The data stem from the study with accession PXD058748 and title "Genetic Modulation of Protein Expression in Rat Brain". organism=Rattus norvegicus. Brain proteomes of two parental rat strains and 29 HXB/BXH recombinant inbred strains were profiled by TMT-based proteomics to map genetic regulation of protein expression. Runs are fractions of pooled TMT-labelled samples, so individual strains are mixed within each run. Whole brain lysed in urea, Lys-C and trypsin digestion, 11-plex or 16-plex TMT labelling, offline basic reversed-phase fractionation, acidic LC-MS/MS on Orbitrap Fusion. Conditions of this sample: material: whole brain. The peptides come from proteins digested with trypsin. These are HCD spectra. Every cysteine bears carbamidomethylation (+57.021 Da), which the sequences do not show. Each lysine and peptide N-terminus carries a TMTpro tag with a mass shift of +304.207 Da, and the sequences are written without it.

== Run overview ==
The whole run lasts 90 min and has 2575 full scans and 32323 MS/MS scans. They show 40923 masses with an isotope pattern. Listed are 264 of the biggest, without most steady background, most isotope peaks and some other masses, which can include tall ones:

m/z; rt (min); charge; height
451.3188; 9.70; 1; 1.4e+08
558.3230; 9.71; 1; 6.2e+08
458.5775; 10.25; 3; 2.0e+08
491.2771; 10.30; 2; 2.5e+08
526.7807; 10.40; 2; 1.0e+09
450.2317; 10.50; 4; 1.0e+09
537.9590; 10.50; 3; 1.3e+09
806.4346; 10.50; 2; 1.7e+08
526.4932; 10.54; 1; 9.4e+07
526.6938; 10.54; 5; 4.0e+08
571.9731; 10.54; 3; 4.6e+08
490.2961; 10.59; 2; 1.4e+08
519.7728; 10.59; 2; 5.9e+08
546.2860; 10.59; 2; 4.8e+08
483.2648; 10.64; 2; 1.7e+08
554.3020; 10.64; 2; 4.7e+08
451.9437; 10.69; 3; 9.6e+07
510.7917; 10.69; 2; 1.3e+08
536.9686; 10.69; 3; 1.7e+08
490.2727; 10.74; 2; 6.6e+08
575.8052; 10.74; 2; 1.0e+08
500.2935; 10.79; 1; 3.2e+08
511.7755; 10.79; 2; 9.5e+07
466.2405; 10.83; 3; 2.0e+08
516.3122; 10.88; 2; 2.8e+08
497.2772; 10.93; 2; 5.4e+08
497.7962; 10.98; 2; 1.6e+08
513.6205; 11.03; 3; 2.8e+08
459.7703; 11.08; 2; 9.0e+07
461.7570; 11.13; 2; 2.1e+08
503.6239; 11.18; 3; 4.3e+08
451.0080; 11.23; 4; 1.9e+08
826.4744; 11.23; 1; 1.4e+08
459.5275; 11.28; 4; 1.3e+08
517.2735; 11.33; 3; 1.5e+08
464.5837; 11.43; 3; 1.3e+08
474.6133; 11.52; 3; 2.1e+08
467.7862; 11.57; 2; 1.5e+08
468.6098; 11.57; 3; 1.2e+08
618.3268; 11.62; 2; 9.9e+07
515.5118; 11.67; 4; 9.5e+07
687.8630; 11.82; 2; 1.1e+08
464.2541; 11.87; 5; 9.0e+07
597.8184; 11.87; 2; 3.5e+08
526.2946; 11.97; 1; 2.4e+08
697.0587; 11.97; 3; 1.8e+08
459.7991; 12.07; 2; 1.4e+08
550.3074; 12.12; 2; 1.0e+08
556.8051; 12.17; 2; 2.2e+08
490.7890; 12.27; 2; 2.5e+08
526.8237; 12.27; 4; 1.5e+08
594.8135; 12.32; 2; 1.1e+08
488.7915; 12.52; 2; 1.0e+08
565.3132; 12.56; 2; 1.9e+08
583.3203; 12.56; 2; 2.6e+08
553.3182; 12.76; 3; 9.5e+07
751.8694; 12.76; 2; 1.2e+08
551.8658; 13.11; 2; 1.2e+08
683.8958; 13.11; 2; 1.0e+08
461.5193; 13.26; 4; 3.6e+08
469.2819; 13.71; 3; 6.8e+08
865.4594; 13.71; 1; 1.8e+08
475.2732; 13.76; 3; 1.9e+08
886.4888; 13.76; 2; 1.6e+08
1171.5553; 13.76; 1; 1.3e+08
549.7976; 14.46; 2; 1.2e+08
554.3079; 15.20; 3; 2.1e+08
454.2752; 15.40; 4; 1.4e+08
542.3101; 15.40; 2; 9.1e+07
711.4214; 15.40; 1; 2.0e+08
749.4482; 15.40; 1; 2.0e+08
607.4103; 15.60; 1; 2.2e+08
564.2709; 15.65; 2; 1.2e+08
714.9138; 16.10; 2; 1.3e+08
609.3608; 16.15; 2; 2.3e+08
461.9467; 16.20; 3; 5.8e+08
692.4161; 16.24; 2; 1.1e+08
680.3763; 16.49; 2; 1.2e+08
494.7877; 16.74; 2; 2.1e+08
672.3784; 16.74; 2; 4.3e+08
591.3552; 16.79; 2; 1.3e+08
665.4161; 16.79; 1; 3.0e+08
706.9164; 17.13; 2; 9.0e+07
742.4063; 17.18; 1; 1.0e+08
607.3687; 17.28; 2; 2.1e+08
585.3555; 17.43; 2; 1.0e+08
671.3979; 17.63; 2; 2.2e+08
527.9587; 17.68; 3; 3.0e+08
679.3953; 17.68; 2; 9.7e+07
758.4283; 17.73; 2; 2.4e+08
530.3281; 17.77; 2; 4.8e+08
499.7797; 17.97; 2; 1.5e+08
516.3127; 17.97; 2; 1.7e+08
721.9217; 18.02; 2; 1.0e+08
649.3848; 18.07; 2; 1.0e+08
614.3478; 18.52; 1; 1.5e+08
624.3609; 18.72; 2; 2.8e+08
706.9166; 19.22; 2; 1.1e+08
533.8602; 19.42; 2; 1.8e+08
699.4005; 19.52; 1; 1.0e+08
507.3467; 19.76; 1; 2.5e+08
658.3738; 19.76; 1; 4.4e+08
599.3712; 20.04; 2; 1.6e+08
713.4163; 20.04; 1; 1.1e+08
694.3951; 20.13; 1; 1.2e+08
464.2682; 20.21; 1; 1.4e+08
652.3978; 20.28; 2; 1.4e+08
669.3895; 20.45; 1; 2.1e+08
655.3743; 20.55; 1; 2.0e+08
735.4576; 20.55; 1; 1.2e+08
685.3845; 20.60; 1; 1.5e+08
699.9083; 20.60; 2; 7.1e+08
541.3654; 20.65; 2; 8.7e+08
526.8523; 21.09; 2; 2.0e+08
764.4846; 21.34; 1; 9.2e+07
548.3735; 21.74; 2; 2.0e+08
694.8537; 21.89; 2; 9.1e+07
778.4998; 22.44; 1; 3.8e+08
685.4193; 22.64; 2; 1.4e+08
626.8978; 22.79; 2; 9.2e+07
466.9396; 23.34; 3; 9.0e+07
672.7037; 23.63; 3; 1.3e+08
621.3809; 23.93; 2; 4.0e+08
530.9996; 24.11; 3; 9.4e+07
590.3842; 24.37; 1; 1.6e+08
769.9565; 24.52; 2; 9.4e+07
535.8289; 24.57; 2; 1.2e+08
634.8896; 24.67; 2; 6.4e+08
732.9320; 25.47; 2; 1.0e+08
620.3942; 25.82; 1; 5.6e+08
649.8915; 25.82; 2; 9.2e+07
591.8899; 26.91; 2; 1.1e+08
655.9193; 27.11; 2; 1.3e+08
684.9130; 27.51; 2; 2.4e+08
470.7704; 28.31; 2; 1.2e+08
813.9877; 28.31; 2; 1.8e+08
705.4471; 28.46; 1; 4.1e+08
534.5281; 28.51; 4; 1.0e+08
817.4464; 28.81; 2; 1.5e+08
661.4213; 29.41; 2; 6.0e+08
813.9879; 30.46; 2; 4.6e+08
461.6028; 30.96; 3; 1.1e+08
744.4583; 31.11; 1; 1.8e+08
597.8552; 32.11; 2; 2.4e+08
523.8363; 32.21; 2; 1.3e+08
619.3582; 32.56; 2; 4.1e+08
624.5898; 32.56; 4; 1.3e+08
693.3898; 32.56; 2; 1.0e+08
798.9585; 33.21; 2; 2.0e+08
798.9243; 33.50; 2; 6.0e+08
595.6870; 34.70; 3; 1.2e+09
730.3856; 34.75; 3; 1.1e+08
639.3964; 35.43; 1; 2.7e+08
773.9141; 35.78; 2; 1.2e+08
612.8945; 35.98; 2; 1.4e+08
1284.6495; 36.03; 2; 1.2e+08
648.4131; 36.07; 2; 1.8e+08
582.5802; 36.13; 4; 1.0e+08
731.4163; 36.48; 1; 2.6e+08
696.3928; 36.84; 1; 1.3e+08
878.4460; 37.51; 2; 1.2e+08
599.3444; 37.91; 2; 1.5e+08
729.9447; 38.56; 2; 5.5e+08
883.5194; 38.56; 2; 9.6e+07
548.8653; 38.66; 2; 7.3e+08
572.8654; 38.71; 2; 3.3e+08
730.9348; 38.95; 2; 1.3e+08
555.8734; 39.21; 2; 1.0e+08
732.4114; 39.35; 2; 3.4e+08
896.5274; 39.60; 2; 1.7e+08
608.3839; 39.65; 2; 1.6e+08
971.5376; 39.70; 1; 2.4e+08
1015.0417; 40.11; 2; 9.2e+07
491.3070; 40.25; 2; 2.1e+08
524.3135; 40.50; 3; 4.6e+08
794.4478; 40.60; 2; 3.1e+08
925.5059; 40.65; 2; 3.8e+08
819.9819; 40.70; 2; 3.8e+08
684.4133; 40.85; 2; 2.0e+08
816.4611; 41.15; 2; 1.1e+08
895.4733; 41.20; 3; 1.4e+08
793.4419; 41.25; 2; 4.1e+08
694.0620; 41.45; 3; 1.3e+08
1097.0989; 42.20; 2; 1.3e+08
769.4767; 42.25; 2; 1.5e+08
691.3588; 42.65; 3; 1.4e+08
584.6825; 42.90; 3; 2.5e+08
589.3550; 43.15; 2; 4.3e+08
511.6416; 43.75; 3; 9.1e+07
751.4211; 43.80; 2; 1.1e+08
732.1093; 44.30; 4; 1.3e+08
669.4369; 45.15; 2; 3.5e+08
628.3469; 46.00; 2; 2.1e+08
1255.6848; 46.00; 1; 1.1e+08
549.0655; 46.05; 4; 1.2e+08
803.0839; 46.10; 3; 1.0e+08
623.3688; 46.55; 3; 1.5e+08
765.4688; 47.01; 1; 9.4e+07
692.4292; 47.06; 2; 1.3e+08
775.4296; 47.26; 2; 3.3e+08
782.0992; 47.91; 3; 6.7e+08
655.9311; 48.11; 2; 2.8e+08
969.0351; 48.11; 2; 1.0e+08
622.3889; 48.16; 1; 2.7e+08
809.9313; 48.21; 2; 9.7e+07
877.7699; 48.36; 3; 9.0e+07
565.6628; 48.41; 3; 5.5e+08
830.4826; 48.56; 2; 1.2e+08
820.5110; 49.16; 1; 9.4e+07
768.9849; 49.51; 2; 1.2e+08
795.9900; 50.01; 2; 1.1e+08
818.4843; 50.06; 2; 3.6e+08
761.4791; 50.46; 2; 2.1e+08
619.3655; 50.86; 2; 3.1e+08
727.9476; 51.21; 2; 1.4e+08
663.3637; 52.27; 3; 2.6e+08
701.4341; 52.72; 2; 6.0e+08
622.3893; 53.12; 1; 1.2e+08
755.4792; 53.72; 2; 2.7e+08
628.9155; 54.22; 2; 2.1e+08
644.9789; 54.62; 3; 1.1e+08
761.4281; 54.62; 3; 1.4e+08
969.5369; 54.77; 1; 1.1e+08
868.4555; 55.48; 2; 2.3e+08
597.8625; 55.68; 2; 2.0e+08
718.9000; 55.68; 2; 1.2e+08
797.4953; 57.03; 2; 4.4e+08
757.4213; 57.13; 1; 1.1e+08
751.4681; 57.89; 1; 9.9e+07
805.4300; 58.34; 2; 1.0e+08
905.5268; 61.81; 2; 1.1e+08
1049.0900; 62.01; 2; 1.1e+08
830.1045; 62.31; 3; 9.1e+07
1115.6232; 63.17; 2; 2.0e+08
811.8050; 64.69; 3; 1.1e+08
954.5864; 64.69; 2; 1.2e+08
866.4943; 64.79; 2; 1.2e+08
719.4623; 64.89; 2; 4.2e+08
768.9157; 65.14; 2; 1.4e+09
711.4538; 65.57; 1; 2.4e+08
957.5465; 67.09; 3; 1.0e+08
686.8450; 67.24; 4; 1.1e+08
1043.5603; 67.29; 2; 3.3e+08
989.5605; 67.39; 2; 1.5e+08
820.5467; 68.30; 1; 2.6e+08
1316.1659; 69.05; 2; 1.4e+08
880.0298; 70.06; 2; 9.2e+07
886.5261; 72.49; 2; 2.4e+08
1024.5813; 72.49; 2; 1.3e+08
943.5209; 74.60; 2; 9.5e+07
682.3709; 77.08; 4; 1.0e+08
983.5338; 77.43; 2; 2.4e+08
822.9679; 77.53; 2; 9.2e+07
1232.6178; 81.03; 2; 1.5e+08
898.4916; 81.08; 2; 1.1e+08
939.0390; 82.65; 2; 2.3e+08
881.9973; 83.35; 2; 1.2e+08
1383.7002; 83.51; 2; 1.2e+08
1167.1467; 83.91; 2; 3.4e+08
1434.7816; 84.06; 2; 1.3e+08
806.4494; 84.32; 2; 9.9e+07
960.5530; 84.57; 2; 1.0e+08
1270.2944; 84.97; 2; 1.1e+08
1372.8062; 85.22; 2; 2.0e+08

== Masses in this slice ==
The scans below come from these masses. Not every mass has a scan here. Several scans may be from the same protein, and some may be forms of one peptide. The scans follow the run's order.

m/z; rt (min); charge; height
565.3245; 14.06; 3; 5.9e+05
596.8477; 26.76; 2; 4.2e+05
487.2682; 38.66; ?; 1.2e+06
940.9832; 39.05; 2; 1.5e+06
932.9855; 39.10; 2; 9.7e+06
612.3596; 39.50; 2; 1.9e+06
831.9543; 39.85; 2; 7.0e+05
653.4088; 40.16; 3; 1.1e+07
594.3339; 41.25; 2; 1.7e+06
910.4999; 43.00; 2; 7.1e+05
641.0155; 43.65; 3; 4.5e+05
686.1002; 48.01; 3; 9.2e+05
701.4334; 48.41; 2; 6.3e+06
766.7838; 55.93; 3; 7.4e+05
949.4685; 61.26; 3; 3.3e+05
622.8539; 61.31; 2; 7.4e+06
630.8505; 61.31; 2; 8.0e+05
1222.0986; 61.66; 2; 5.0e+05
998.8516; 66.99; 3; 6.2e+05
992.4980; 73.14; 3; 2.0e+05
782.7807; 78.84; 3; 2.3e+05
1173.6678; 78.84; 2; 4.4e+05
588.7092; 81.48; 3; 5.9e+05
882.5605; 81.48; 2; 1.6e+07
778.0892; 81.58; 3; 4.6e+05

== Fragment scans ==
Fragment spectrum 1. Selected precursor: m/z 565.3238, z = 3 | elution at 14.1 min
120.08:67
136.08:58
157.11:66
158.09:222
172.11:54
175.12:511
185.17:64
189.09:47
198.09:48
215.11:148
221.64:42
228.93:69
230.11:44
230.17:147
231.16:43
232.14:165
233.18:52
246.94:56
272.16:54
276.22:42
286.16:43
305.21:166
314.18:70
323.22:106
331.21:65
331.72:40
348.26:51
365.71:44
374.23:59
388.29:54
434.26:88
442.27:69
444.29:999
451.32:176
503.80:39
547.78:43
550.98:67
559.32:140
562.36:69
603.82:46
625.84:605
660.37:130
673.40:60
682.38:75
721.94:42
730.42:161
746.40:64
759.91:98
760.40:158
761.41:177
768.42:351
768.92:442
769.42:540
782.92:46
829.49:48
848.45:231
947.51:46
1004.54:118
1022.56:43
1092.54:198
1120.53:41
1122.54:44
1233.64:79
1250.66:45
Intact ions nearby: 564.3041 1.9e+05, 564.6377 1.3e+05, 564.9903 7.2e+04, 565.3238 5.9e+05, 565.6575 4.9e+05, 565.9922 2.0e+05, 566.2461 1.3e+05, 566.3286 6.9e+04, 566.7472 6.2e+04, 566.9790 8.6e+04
Best hit: RTQGVSTTDLVGR
Conf.: confident
Annotation: y4 444.29; b9²⁺ 625.84; y1 175.12; y8 848.45; y1-NH3 158.09; y7 761.41; intact tag 305.21; y2 232.14; b4-NH3 730.42; y2-NH3 215.11; y5 559.32; y6 660.37; y10 1004.54; y12 1233.64; b10²⁺ 682.38; y3-NH3 314.18; b2 562.36; y1-H2O 157.11; y3 331.21; b3-NH3 673.40; b4²⁺ 374.23; b5-NH3 829.49; internal-ST 189.09; y9 947.51; b9 1250.66; internal-TQ 230.11; b4-NH3²⁺ 365.71; b1²⁺ 231.16

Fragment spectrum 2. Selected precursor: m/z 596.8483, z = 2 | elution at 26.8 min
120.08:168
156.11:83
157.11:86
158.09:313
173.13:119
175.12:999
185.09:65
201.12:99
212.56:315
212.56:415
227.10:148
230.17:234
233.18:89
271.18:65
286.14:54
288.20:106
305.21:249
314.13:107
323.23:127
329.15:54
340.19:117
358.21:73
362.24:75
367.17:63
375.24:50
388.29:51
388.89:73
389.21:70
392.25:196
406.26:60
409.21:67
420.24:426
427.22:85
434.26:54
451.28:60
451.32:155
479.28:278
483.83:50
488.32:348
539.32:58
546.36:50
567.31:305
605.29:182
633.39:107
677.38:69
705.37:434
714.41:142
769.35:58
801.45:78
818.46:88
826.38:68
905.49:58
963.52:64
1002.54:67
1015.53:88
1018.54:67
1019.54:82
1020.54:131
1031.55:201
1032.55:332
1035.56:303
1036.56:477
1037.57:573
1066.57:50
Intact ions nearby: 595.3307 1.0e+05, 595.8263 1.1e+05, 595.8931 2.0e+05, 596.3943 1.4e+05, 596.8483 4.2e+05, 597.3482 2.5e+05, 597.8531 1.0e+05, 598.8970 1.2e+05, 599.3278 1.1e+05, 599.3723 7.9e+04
Best hit: SSPEISLR
Conf.: confident
Annotation: y1 175.12; b4 705.37; y4 488.32; y1-NH3 158.09; b2 479.28; intact tag 305.21; b1 392.25; y6 714.41; internal-PEI 340.19; internal-SPE 314.13; y2 288.20; b5 818.46; y1-H2O 157.11; internal-SPEI 427.22; y7 801.45; y3-NH3 358.21; a4 677.38; y2-NH3 271.18; a2 451.28; b6 905.49; y3 375.24

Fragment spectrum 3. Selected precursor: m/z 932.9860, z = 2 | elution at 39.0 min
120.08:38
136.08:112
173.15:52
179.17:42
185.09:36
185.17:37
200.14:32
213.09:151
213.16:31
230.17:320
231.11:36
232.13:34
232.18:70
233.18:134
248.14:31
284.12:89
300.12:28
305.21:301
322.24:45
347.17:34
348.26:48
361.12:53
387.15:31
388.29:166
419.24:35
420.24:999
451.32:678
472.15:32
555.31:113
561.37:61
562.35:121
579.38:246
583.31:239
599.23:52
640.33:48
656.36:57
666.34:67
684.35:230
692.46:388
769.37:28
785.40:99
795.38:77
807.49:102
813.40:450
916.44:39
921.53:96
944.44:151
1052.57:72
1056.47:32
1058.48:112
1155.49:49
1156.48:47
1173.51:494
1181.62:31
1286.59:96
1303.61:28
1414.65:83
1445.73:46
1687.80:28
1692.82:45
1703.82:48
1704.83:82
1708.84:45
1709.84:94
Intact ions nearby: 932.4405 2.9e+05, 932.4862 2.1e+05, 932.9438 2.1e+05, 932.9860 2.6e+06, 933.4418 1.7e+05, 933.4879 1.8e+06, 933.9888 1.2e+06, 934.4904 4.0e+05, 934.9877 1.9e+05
Best hit: DYTEMNDLQK
Conf.: confident
Annotation: b1 420.24; y1 451.32; b7 1173.51; b4 813.40; y3 692.46; intact tag 305.21; y2 579.38; b2 583.31; b3 684.35; b5 944.44; y2-NH3 562.35; a2 555.31; b6 1058.48; immonium Y 136.08; y4 807.49; a4 785.40; y5 921.53; b8 1286.59; b9 1414.65; b4-H2O 795.38; y6 1052.57; b3-H2O 666.34; y2-H2O 561.37; a3 656.36; internal-MND 361.12; b7-H2O 1155.49; b7-NH3 1156.48; y9 1445.73; a5 916.44; y7 1181.62

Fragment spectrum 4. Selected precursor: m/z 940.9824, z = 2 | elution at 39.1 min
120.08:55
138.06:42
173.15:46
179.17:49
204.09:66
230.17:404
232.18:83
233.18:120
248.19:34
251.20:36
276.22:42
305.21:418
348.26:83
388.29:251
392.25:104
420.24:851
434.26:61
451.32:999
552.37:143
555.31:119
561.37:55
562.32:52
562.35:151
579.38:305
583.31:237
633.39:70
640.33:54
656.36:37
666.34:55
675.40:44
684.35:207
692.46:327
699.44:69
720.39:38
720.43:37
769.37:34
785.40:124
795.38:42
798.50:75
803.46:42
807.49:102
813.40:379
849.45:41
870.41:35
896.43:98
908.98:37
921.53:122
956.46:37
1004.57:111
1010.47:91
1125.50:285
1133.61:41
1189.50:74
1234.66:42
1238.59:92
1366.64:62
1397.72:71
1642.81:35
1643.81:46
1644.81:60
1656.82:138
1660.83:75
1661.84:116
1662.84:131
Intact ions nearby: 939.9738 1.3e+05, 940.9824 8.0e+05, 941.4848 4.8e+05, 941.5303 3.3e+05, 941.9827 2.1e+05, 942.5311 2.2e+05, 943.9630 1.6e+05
Against scan 3, the neutral mass is about 15.99 Da heavier. Recurring here: scan 3's b2, b3, b4, y1, y2, y3, y4 and y5. Shifted by that mass: that scan's b7 to 1189.50.
Best hit: DYTEM[Oxidation]NDLQK
Conf.: confident
Annotation: y1 451.32; b1 420.24; intact tag 305.21; b4 813.40; y3 692.46; y2 579.38; b7-CH4SO 1125.50; b2 583.31; b3 684.35; y2-NH3 562.35; a4 785.40; y5 921.53; a2 555.31; y6-CH4SO 1004.57; a1 392.25; y4 807.49; b5-CH4SO 896.43; b8-CH4SO 1238.59; b6-CH4SO 1010.47; b7 1189.50; y9-CH4SO 1397.72; b9-CH4SO 1366.64; y2-H2O 561.37; b3-H2O 666.34; b4-H2O 795.38; y8-CH4SO 1234.66; y7-CH4SO 1133.61; a3 656.36; precursor-CH4SO²⁺ 908.98

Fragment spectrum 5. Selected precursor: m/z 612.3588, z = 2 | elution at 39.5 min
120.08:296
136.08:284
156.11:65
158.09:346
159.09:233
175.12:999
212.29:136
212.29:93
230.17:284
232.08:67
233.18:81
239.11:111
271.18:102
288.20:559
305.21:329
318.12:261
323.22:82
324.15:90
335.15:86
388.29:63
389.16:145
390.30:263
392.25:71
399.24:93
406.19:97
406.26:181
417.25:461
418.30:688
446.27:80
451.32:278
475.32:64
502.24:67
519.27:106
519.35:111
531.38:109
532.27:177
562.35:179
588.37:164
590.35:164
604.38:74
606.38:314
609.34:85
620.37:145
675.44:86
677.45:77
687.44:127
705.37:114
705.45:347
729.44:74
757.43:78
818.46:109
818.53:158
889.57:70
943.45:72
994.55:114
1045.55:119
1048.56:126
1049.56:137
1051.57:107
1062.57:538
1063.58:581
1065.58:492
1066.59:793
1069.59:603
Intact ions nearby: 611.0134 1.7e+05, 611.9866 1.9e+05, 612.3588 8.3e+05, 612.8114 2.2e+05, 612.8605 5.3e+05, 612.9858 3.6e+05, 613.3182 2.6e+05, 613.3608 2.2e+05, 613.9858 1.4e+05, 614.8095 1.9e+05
Best hit: TLSVLACR
Conf.: confident
Annotation: y1 175.12; b4 705.45; y1-NH3 158.09; intact tag 305.21; b3 606.38; y2-NH3 318.12; b1 406.26; b3-H2O 588.37; b5 818.53; y3-NH3 389.16; b4-H2O 687.44; y6 705.37; b2 519.35; y7 818.46; y4 519.27; y3 406.19; y2 335.15; a4 677.45; b6 889.57; y4-NH3 502.24

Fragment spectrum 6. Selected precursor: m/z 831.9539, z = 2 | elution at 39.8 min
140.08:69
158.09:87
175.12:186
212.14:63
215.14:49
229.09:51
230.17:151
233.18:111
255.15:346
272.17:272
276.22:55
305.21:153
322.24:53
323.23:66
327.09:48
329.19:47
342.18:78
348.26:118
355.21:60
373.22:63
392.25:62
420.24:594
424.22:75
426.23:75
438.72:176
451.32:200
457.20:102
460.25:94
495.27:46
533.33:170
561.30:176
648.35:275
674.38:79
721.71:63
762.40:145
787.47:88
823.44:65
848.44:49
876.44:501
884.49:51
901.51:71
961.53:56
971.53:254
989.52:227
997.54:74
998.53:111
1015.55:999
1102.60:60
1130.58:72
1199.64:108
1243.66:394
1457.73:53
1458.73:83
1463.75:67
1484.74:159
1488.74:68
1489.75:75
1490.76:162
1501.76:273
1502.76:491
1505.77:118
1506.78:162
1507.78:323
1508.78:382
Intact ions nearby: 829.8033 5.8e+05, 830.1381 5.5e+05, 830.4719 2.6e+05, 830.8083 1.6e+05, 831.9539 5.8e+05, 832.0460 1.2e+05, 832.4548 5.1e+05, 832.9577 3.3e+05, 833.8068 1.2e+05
Best hit: DIDNNLITSTPR
Conf.: confident
Annotation: y9 1015.55; b1 420.24; b5 876.44; y11 1243.66; y2-NH3 255.15; b3 648.35; y2 272.17; b6 989.52; y1 175.12; y5 561.30; b2 533.33; intact tag 305.21; b4 762.40; y9-NH3 998.53; internal-IDNN 457.20; y4 460.25; y7 787.47; y1-NH3 158.09; y6 674.38; internal-NNL 342.18; y9-H2O 997.54; y10 1130.58; y8 901.51; precursor-NH3²⁺ 823.44; y3 373.22; a1 392.25; b7 1102.60; y3-H2O 355.21; a6 961.53; internal-NN 229.09; y8-NH3 884.49; internal-IT 215.14; a5 848.44

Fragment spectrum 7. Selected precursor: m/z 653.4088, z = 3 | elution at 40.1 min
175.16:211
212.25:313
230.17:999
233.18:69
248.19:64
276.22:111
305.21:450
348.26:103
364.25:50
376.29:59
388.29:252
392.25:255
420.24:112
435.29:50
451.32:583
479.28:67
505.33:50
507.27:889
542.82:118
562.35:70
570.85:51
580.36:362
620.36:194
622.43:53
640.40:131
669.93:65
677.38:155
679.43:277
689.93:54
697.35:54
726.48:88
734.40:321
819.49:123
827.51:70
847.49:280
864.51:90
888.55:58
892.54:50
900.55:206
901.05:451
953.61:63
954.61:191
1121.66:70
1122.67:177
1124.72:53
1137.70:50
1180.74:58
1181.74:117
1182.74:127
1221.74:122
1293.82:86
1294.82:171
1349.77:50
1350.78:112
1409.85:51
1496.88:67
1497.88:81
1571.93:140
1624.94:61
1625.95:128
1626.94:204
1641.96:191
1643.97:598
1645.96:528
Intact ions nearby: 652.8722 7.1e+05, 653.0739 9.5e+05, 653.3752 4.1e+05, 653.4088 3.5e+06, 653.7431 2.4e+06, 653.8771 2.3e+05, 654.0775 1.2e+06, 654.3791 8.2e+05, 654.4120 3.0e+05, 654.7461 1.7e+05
Best hit: SDLGGIKVEK
Conf.: confident
Annotation: b2 507.27; y1 451.32; intact tag 305.21; y2 580.36; b5 734.40; b6 847.49; y3 679.43; b1 392.25; b3 620.36; b4 677.38; b7²⁺ 640.40; a6 819.49; y8²⁺ 726.48; y2-H2O 562.35; a2 479.28; y7²⁺ 669.93; b8²⁺ 689.93; a1 364.25

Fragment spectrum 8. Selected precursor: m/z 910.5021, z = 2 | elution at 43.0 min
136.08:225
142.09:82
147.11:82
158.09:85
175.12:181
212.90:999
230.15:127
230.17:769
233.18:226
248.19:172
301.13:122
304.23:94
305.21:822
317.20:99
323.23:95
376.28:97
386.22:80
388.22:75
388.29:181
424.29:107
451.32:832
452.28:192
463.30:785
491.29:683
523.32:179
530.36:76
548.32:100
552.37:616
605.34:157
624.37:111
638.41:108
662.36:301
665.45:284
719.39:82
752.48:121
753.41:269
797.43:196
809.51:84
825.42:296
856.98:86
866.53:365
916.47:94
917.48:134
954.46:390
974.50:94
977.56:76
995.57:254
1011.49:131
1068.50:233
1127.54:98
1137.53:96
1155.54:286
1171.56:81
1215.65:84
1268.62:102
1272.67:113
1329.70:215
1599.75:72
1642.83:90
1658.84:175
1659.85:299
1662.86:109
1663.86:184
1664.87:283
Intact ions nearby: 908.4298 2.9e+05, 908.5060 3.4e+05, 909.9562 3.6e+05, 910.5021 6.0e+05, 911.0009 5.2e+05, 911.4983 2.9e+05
Best hit: WGGGYEGGSLTK
Conf.: probable
Annotation: y1 451.32; intact tag 305.21; a1 463.30; b1 491.29; y2 552.37; b6 954.46; y6 866.53; b4 662.36; b5 825.42; b9 1155.54; y3 665.45; y7 995.57; b8 1068.50; immonium Y 136.08; y11 1329.70; a5 797.43; b3 605.34; b7 1011.49; y4 752.48; y10 1272.67; b10 1268.62; b2 548.32; a9 1127.54; b9-H2O 1137.53; y9 1215.65; y5 809.51; y7-H2O 977.56

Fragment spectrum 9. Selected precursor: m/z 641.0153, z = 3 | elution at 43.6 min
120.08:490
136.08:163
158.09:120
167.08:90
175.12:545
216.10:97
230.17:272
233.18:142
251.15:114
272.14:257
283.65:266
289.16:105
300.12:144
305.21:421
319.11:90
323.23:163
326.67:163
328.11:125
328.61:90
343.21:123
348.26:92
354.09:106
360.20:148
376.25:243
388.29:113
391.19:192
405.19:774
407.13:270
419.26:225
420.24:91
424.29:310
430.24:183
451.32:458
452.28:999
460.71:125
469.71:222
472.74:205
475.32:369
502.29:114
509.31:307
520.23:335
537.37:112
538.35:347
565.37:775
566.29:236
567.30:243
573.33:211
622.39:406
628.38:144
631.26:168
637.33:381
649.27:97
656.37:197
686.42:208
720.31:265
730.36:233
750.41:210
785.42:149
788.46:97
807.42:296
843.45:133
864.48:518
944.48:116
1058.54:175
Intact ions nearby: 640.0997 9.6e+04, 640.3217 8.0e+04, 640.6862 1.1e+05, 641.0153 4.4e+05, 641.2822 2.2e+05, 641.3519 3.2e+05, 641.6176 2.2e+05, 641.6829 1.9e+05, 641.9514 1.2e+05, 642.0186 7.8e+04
Best hit: NM[Oxidation]ALLSQLYHSPAR
Conf.: confident
Annotation: y1 175.12; intact tag 305.21; b3 637.33; y5 567.30; b2 566.29; y6 730.36; b1 419.26; b3-CH4SO 573.33; b4 750.41; b4-CH4SO 686.42; y4 430.24; y9 1058.54; immonium Y 136.08; y7 843.45; y3 343.21; y1-NH3 158.09; b2-CH4SO 502.29

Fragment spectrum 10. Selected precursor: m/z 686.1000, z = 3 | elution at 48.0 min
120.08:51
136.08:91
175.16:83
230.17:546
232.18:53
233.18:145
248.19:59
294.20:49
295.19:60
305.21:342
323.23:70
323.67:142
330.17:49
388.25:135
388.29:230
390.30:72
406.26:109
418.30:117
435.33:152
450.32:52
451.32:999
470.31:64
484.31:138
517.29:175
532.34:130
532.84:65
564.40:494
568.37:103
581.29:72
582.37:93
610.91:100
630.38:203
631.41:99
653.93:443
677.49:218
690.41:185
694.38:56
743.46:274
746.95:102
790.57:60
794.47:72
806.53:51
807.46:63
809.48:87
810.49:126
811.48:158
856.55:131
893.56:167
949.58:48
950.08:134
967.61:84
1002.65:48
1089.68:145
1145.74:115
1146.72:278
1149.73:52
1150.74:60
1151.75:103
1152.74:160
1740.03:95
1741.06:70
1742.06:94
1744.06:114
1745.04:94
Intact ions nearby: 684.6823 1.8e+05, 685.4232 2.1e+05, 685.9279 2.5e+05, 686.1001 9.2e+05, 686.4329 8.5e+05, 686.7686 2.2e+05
Best hit: TKEPVSELLK
Conf.: confident
Annotation: y1 451.32; y2 564.40; intact tag 305.21; y3 677.49; b7²⁺ 690.41; y5 893.56; y7 1089.68; b3²⁺ 484.31; b1 406.26; b8²⁺ 746.95; b5²⁺ 582.37; b3 967.61; b4²⁺ 532.84; y4 806.53; internal-SEL 330.17

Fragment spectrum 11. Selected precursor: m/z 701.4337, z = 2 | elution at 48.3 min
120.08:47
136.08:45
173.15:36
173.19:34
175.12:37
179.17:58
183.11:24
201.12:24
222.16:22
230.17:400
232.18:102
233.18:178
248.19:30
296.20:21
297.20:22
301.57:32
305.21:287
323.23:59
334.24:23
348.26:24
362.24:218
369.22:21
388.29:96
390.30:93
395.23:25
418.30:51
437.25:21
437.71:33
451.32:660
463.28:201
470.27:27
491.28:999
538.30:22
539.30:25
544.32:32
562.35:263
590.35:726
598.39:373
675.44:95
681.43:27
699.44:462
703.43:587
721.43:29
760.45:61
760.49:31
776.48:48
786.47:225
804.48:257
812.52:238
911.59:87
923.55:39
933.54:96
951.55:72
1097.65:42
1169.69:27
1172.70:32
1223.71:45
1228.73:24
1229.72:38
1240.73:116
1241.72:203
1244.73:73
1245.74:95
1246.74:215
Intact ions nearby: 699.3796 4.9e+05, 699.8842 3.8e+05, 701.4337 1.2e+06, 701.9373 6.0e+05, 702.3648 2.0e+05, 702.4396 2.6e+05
Best hit: GEVLTFK
Conf.: confident
Annotation: b2 491.28; b3 590.35; y1 451.32; b4 703.43; y3 699.44; y2 598.39; intact tag 305.21; a3 562.35; b5 804.48; y4 812.52; b5-H2O 786.47; b1 362.24; a2 463.28; b6-H2O 933.54; a4 675.44; y5 911.59; b6 951.55; a5 776.48; immonium F 120.08; a6 923.55; y3-H2O 681.43; a1 334.24

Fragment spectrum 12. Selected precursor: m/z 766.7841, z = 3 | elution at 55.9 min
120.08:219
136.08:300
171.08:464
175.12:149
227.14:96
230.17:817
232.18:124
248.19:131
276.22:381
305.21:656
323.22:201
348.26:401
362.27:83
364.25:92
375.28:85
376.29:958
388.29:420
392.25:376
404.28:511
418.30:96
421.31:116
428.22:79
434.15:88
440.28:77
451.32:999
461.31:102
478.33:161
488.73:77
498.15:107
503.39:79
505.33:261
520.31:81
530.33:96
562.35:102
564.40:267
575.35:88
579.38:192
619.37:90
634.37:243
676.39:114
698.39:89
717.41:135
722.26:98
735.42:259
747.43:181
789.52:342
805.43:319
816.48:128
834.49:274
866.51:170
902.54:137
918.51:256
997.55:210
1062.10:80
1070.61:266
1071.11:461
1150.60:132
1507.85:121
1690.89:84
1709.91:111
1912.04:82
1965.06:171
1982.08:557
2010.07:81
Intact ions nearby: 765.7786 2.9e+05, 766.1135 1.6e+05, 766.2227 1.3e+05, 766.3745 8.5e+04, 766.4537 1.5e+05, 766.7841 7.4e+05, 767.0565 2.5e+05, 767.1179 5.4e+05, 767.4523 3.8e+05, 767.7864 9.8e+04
Best hit: SLETVYLERNPLQK
Conf.: confident
Annotation: y1 451.32; intact tag 305.21; b1 392.25; y4 789.52; immonium Y 136.08; b5 834.49; b2 505.33; b4 735.42; b3 634.37; b6 997.55; y2 579.38; b4-H2O 717.41; b5-H2O 816.48; y2-NH3 562.35; y6²⁺ 530.33; a1 364.25; b9²⁺ 698.39

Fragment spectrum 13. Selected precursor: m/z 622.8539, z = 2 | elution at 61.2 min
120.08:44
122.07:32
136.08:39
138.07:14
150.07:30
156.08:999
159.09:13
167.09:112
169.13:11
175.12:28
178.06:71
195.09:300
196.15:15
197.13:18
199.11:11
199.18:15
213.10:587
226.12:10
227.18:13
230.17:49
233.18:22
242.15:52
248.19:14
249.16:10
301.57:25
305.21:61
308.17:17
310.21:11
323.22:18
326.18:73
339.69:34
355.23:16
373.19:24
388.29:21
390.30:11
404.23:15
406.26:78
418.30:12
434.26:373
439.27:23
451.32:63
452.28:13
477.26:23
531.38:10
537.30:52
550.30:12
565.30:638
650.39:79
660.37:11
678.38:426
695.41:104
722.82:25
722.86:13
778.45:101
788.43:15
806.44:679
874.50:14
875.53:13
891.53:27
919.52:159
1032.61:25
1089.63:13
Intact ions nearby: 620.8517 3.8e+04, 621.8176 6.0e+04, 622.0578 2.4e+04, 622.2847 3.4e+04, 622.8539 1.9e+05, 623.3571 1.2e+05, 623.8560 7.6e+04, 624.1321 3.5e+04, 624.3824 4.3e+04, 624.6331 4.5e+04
Best hit: EMLQLLGH
Conf.: confident
Annotation: y1 156.08; b4 806.44; b2 565.30; y2 213.10; b3 678.38; b1 434.26; y2-H2O 195.09; b5 919.52; a4 778.45; a3 650.39; a1 406.26; y3 326.18; intact tag 305.21; a2 537.30; internal-LQ 242.15; a5 891.53; b6 1032.61; internal-MLQ 373.19; y4 439.27; y3-H2O 308.17; internal-LQL 355.23; internal-LL-CO 199.18; b4-H2O 788.43; y1-H2O 138.07; internal-LL 227.18; b7 1089.63; y5-NH3 550.30; b3-H2O 660.37

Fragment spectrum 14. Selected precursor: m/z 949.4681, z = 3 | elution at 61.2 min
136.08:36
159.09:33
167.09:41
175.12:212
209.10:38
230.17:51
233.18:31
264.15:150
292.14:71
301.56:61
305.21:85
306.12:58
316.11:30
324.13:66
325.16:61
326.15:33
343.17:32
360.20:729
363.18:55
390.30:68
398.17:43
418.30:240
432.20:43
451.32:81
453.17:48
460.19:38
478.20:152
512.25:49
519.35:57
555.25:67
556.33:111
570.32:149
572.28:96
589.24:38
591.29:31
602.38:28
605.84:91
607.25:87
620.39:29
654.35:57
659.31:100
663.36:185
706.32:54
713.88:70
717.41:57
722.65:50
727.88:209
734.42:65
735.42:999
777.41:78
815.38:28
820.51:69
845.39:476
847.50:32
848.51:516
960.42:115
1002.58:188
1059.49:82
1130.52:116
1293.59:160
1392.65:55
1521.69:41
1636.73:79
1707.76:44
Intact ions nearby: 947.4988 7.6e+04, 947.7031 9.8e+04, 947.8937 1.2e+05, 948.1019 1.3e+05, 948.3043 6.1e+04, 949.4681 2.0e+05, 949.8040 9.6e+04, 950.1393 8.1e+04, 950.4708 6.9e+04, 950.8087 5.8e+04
Best hit: LTTDLPGHADEVYAVDWSPDGQR
Conf.: confident
Annotation: b4 735.42; y3 360.20; b5 848.51; y7 845.39; b1 418.30; y1 175.12; b11²⁺ 727.88; b7 1002.58; b10²⁺ 663.36; y11 1293.59; internal-PGHAD 478.20; b8²⁺ 570.32; y10 1130.52; y8 960.42; y6 659.31; y5 572.28; b9²⁺ 605.84; internal-PGHADE 607.25; intact tag 305.21; y9 1059.49; y14 1636.73; b12²⁺ 777.41; internal-PGH 292.14; a5 820.51; a1 390.30; y5-NH3 555.25; internal-HAD 324.13; b10-H2O²⁺ 654.35; b4-H2O 717.41; b2 519.35; internal-PGHA 363.18; y12 1392.65; internal-HADE 453.17; y15 1707.76; internal-PDGQ 398.17; y13 1521.69; internal-HA 209.10; immonium Y 136.08; immonium W 159.09; y3-NH3 343.17; internal-ADE 316.11; b3 620.39; b3-H2O 602.38

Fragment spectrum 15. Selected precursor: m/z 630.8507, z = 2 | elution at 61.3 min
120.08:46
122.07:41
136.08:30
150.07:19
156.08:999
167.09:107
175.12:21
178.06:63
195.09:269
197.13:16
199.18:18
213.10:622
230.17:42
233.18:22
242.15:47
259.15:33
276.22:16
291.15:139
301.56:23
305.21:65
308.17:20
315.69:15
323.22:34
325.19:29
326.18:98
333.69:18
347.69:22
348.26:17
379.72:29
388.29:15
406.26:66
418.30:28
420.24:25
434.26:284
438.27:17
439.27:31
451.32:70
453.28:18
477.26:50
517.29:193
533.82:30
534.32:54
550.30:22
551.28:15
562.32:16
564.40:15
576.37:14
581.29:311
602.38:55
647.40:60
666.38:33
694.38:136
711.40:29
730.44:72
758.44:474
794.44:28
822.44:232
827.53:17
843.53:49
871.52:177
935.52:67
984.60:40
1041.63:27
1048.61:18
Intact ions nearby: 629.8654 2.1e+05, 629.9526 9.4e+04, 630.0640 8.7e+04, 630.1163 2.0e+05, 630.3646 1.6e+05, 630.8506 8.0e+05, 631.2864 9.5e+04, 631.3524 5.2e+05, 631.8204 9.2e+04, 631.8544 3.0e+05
Against scan 13, the neutral mass is about 15.99 Da heavier. The peaks in common include scan 13's b1, y1, y2, y3 and y4. Shifted by that mass: scan 13's b2 to 581.29, b3 to 694.38, b4 to 822.44, b5 to 935.52, b6 to 1048.61.
Best hit: EM[Oxidation]LQLLGH
Conf.: confident
Annotation: y1 156.08; y2 213.10; b4-CH4SO 758.44; b2 581.29; b1 434.26; y2-H2O 195.09; b4 822.44; b2-CH4SO 517.29; b5-CH4SO 871.52; b3 694.38; y3 326.18; b5 935.52; a1 406.26; intact tag 305.21; internal-LQ 242.15; b6-CH4SO 984.60; a3 666.38; y4 439.27; a4 794.44; b7-CH4SO 1041.63; y5-NH3 550.30; y3-H2O 308.17; b6 1048.61

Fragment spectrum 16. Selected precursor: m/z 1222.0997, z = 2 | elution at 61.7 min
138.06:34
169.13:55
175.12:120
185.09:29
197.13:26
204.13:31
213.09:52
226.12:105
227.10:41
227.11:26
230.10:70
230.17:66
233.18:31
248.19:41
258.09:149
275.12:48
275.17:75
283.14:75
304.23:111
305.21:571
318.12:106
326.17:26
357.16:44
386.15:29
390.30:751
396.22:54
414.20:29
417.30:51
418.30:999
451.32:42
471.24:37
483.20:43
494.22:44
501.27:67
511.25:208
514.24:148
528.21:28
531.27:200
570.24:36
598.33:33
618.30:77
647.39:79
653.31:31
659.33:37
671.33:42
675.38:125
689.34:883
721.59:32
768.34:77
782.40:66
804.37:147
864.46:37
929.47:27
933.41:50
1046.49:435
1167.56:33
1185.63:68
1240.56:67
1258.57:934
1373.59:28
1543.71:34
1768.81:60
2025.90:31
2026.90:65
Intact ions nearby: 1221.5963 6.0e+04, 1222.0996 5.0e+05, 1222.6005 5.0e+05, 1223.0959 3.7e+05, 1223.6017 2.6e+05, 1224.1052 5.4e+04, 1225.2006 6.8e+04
Best hit: LPCPQGLDPDIEDASPVCR
Conf.: confident
Annotation: b1 418.30; y11 1258.57; y6 689.34; a1 390.30; intact tag 305.21; y9 1046.49; internal-PQGLD 511.25; y4 531.27; internal-PC 258.09; y4-NH3 514.24; y7 804.37; b3 675.38; y1 175.12; y2-NH3 318.12; internal-PQ 226.12; a3 647.39; y5 618.30; internal-PQG 283.14; internal-PC-CO 230.10; b8 1185.63; y11-H2O 1240.56; y18 M+1 2026.90; y16 1768.81; internal-PV-CO 169.13; internal-PQGL 396.22; internal-DP 213.09; y8 933.41; internal-PVC 357.16; internal-PCPQ 483.20; y6-H2O 671.33; internal-PDIED 570.24; y14 1543.71; y18 2025.90; internal-PCPQGL 653.31; internal-SP 185.09; internal-CPQ 386.15; internal-QGLD 414.20; y12 1373.59; internal-PV 197.13; internal-LDP 326.17

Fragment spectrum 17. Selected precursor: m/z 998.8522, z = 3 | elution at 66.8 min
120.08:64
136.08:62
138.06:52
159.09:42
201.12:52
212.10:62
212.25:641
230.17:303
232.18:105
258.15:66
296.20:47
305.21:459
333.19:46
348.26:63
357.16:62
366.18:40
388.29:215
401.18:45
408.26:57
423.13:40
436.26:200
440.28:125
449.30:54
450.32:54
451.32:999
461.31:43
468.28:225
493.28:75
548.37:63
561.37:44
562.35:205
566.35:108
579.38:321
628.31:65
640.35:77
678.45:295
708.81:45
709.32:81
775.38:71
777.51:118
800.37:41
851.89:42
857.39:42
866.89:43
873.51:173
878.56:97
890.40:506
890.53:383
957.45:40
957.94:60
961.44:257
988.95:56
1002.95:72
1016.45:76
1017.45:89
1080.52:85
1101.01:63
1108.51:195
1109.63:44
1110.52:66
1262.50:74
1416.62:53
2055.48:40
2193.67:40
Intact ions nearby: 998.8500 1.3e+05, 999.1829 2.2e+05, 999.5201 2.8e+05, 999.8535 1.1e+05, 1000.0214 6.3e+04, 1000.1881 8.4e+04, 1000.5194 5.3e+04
Best hit: MGFCTDREDINSLCLTVVQK
Conf.: confident
Annotation: y1 451.32; intact tag 305.21; y2 579.38; y3 678.45; y2-NH3 562.35; b1 436.26; y4 777.51; y5 878.56; b6 M+1 1017.45; b3 640.35; b6 1016.45; b2 493.28; immonium F 120.08; a1 408.26; b9 1416.62; b9²⁺ 708.81; internal-DRE 401.18; y2-H2O 561.37; b4 800.37

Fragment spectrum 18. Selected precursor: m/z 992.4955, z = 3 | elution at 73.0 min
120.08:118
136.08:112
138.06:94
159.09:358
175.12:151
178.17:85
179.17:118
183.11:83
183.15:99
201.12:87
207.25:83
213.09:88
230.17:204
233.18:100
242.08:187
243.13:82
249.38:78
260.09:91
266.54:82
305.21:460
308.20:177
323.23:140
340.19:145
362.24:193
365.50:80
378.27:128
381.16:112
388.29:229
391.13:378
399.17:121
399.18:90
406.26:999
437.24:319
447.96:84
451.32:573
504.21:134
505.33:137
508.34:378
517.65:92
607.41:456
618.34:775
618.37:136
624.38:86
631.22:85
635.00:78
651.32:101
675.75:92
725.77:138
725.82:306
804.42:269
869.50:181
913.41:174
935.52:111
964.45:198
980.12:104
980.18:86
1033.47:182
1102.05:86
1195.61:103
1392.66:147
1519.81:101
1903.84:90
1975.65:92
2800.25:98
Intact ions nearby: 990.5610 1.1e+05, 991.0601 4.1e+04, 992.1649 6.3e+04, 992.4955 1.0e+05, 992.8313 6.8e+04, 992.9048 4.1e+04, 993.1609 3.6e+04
Best hit: TPDWCSLNNPPLEM[Oxidation]MFDVGK
Conf.: possible
Also possible: TPDWCSLNNPPLEMM[Oxidation]FDVGK (possible)
Annotation, assuming the first: b1 406.26; b3 618.34; y1 451.32; intact tag 305.21; y3 607.41; y2 508.34; immonium W 159.09; internal-PPLE 437.24; b4 804.42; b5 964.45; b6-H2O 1033.47; y5 869.50; internal-PPL 308.20; b9 1392.66; internal-PLE 340.19; a1 378.27; internal-PDW 399.17; immonium F 120.08; y11-CH4SO 1519.81; internal-PD 213.09; internal-SL 201.12; internal-SL-H2O 183.11; internal-LE 243.13

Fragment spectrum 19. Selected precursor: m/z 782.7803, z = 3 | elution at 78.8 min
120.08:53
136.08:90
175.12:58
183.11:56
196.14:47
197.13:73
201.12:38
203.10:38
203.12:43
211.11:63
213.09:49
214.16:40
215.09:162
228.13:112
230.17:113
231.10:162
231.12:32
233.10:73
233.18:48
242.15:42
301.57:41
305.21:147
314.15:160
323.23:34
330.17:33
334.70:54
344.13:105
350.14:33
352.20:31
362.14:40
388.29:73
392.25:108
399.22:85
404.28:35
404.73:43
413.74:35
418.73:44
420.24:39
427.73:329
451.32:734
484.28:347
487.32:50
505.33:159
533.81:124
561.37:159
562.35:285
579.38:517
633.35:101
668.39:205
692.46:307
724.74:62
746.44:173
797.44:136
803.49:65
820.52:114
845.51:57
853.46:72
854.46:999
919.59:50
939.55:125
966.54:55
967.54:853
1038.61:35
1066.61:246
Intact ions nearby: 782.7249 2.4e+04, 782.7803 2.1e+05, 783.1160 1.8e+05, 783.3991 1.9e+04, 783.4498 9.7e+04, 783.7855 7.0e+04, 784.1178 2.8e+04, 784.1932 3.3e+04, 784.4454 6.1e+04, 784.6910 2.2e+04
Best hit: SLYEGLVMTEVQIQK
Conf.: confident
Annotation: b5 854.46; b6 967.54; y1 451.32; y2 579.38; y3 692.46; y2-NH3 562.35; b7 1066.61; b3 668.39; internal-MT-H2O 215.09; internal-TE 231.10; b2 505.33; y2-H2O 561.37; intact tag 305.21; b4 797.44; a6 939.55; y4 820.52; internal-VQ 228.13; b1 392.25; internal-MTE-H2O 344.13; immonium Y 136.08; internal-EGLV 399.22; internal-MT 233.10; y4-NH3 803.49; y5 919.59; b2-H2O 487.32; internal-TE-H2O 213.09; internal-VM-CO 203.12; internal-QI 242.15; internal-QI-CO 214.16; internal-MTE 362.14; internal-TE-CO 203.10; a7 1038.61; internal-TEV 330.17; internal-YEG 350.14; internal-VM 231.12

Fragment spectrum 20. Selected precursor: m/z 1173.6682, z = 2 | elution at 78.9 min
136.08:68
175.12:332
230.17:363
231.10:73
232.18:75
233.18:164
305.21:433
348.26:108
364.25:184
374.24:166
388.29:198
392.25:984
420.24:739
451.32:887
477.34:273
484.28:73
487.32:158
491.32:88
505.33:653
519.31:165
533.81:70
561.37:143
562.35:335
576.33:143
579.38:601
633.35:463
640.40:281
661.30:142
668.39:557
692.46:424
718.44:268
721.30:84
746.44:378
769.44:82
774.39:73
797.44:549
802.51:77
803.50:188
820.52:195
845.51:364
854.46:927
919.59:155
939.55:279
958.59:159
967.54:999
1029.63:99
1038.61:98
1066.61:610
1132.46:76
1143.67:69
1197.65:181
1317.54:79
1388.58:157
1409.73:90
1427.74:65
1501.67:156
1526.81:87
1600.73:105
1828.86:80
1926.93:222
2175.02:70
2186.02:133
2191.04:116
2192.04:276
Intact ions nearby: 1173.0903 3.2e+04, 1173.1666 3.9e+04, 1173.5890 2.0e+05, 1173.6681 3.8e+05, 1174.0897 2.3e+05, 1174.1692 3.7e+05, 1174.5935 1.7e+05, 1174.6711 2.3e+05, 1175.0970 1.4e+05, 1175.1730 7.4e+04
The same neutral mass as scan 19, in a different charge state and at about the same time. The peaks in common include scan 19's b5, b6, b7, y1, y2, y3, y4 and y5.
Best hit: SLYEGLVMTEVQIQK
Conf.: confident
Annotation: b6 967.54; b1 392.25; b5 854.46; y1 451.32; b2 505.33; b7 1066.61; y2 579.38; b3 668.39; b4 797.44; intact tag 305.21; y3 692.46; y2-NH3 562.35; a3 640.40; a6 939.55; a2 477.34; y4 820.52; y4-NH3 803.50; a1 364.25; b8 1197.65; b2-H2O 487.32; y5 919.59; y2-H2O 561.37; a7 1038.61; b10-H2O 1409.73; b11 1526.81; a4 769.44; y4-H2O 802.51; internal-TE 231.10; immonium Y 136.08; b10 1427.74

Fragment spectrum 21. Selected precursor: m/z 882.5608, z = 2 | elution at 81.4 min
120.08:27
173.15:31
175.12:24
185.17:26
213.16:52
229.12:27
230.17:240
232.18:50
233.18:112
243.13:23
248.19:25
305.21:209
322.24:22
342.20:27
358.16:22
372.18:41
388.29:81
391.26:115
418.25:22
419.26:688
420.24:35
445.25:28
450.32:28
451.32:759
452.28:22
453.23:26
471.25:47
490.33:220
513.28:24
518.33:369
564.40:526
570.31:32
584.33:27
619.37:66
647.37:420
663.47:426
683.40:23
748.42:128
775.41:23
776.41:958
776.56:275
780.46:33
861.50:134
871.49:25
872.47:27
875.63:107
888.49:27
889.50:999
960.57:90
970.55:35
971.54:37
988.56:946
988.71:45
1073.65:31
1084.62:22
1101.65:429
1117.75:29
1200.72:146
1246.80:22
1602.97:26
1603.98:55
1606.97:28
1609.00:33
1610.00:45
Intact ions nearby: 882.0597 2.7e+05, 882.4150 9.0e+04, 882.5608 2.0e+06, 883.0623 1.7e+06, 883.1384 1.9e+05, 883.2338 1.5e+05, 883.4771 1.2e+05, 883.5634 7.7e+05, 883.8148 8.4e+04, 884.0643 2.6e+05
Best hit: NVEELVIVLK
Conf.: confident
Annotation: b5 889.50; b4 776.41; b6 988.56; y1 451.32; b1 419.26; y2 564.40; b7 1101.65; y3 663.47; b3 647.37; b2 518.33; y4 776.56; a2 490.33; intact tag 305.21; b8 1200.72; a5 861.50; a4 748.42; a1 391.26; y5 875.63; a6 960.57; a3 619.37; internal-LV 213.16; internal-VEEL 471.25; y6 988.71; internal-EEL 372.18; b6-NH3 971.54; b6-H2O 970.55; a7 1073.65; y7 1117.75; b5-NH3 872.47; internal-ELV 342.20; internal-VE 229.12; internal-LV-CO 185.17; b5-H2O 871.49; internal-EL 243.13; y8 1246.80; internal-VEE 358.16; b7-NH3 1084.62

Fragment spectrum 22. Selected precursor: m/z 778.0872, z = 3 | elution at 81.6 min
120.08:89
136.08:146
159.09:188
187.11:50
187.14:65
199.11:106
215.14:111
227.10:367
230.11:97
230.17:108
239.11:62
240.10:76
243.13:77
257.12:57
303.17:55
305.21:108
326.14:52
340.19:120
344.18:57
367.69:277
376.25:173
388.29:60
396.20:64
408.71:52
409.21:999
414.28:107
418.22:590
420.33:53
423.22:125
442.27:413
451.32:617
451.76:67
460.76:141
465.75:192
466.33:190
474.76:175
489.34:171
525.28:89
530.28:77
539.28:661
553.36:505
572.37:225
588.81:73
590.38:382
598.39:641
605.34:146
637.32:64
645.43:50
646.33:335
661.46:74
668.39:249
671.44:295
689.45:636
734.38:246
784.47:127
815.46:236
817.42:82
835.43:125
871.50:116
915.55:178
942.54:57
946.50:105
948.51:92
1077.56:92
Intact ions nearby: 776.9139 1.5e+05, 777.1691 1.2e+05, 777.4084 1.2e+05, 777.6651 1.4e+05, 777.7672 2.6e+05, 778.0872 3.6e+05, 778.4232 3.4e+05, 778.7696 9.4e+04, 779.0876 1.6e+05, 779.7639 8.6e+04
Best hit: HYETLEVDVASWFK
Conf.: confident
Annotation: b4-H2O²⁺ 409.21; b6²⁺ 539.28; y2 598.39; y1 451.32; b4²⁺ 418.22; b1 442.27; b8²⁺ 646.33; b3²⁺ 367.69; b3 734.38; b5-H2O²⁺ 465.75; immonium W 159.09; b5²⁺ 474.76; b2 605.34; immonium Y 136.08; y3 784.47; b4 835.43; y4 871.50; internal-TL 215.14; intact tag 305.21; a1 414.28; b5 948.51; b6 1077.56; immonium F 120.08; b4-H2O 817.42; internal-LE 243.13; b6-H2O²⁺ 530.28; b7²⁺ 588.81; internal-TL-CO 187.14; b8-H2O²⁺ 637.32; internal-ETL 344.18; y5 942.54; b2²⁺ 303.17

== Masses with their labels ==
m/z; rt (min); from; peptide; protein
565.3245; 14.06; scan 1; RTQGVSTTDLVGR; Pcyt2
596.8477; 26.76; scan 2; SSPEISLR; Bltp3b
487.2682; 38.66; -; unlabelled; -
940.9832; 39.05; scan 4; DYTEM[Oxidation]NDLQK; Gpx1
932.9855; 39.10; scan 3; DYTEMNDLQK; Gpx1
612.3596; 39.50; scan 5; TLSVLACR; Pcyt2
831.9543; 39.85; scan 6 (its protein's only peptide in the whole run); DIDNNLITSTPR; Ctdspl2 (rests on one peptide)
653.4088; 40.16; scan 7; SDLGGIKVEK; Ctsd
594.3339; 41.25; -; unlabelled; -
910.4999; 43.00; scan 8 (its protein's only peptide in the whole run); WGGGYEGGSLTK; Dgkg (rests on one peptide)
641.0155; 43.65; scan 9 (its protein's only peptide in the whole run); NM[Oxidation]ALLSQLYHSPAR; Elavl1 (rests on one peptide)
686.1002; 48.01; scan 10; TKEPVSELLK; Ctsd
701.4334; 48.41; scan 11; GEVLTFK; Bltp3b
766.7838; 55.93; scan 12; SLETVYLERNPLQK; Ppp1r7
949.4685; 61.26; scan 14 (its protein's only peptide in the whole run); LTTDLPGHADEVYAVDWSPDGQR; Nle1 (rests on one peptide)
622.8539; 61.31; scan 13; EMLQLLGH; Fdxr
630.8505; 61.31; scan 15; EM[Oxidation]LQLLGH; Fdxr
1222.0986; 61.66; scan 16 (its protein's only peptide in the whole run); LPCPQGLDPDIEDASPVCR; Birc6 (rests on one peptide)
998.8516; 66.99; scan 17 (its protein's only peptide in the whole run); MGFCTDREDINSLCLTVVQK; Hmgcs1 (rests on one peptide)
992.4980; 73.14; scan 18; TPDWCSLNNPPLEM[Oxidation]MFDVGK (site uncertain); Actr10
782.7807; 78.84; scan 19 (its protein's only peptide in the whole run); SLYEGLVMTEVQIQK; Grpel1 (rests on one peptide)
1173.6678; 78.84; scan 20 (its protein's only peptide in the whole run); SLYEGLVMTEVQIQK; Grpel1 (rests on one peptide)
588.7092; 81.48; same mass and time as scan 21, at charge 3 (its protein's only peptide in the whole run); NVEELVIVLK; Copb1 (rests on one peptide)
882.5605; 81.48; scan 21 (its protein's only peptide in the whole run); NVEELVIVLK; Copb1 (rests on one peptide)
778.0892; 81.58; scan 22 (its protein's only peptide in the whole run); HYETLEVDVASWFK; Map2k7 (rests on one peptide)

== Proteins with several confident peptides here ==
- Scans 1 and 5: 2 peptides of Ethanolamine-phosphate cytidylyltransferase (Pcyt2, O88637). These scans cover residues 140-152 and 290-297 of its 404 residues.
- Scans 2 and 11: 2 peptides of Similar to CG31653-PA, isoform CRA_a (Bltp3b, A6IFS5). These scans cover residues 175-181 and 1249-1256 of its 1467 residues.
- Scans 7 and 10: 2 peptides of Cathepsin D (Ctsd, P24268). These scans cover residues 63-72 and 162-171 of its 407 residues.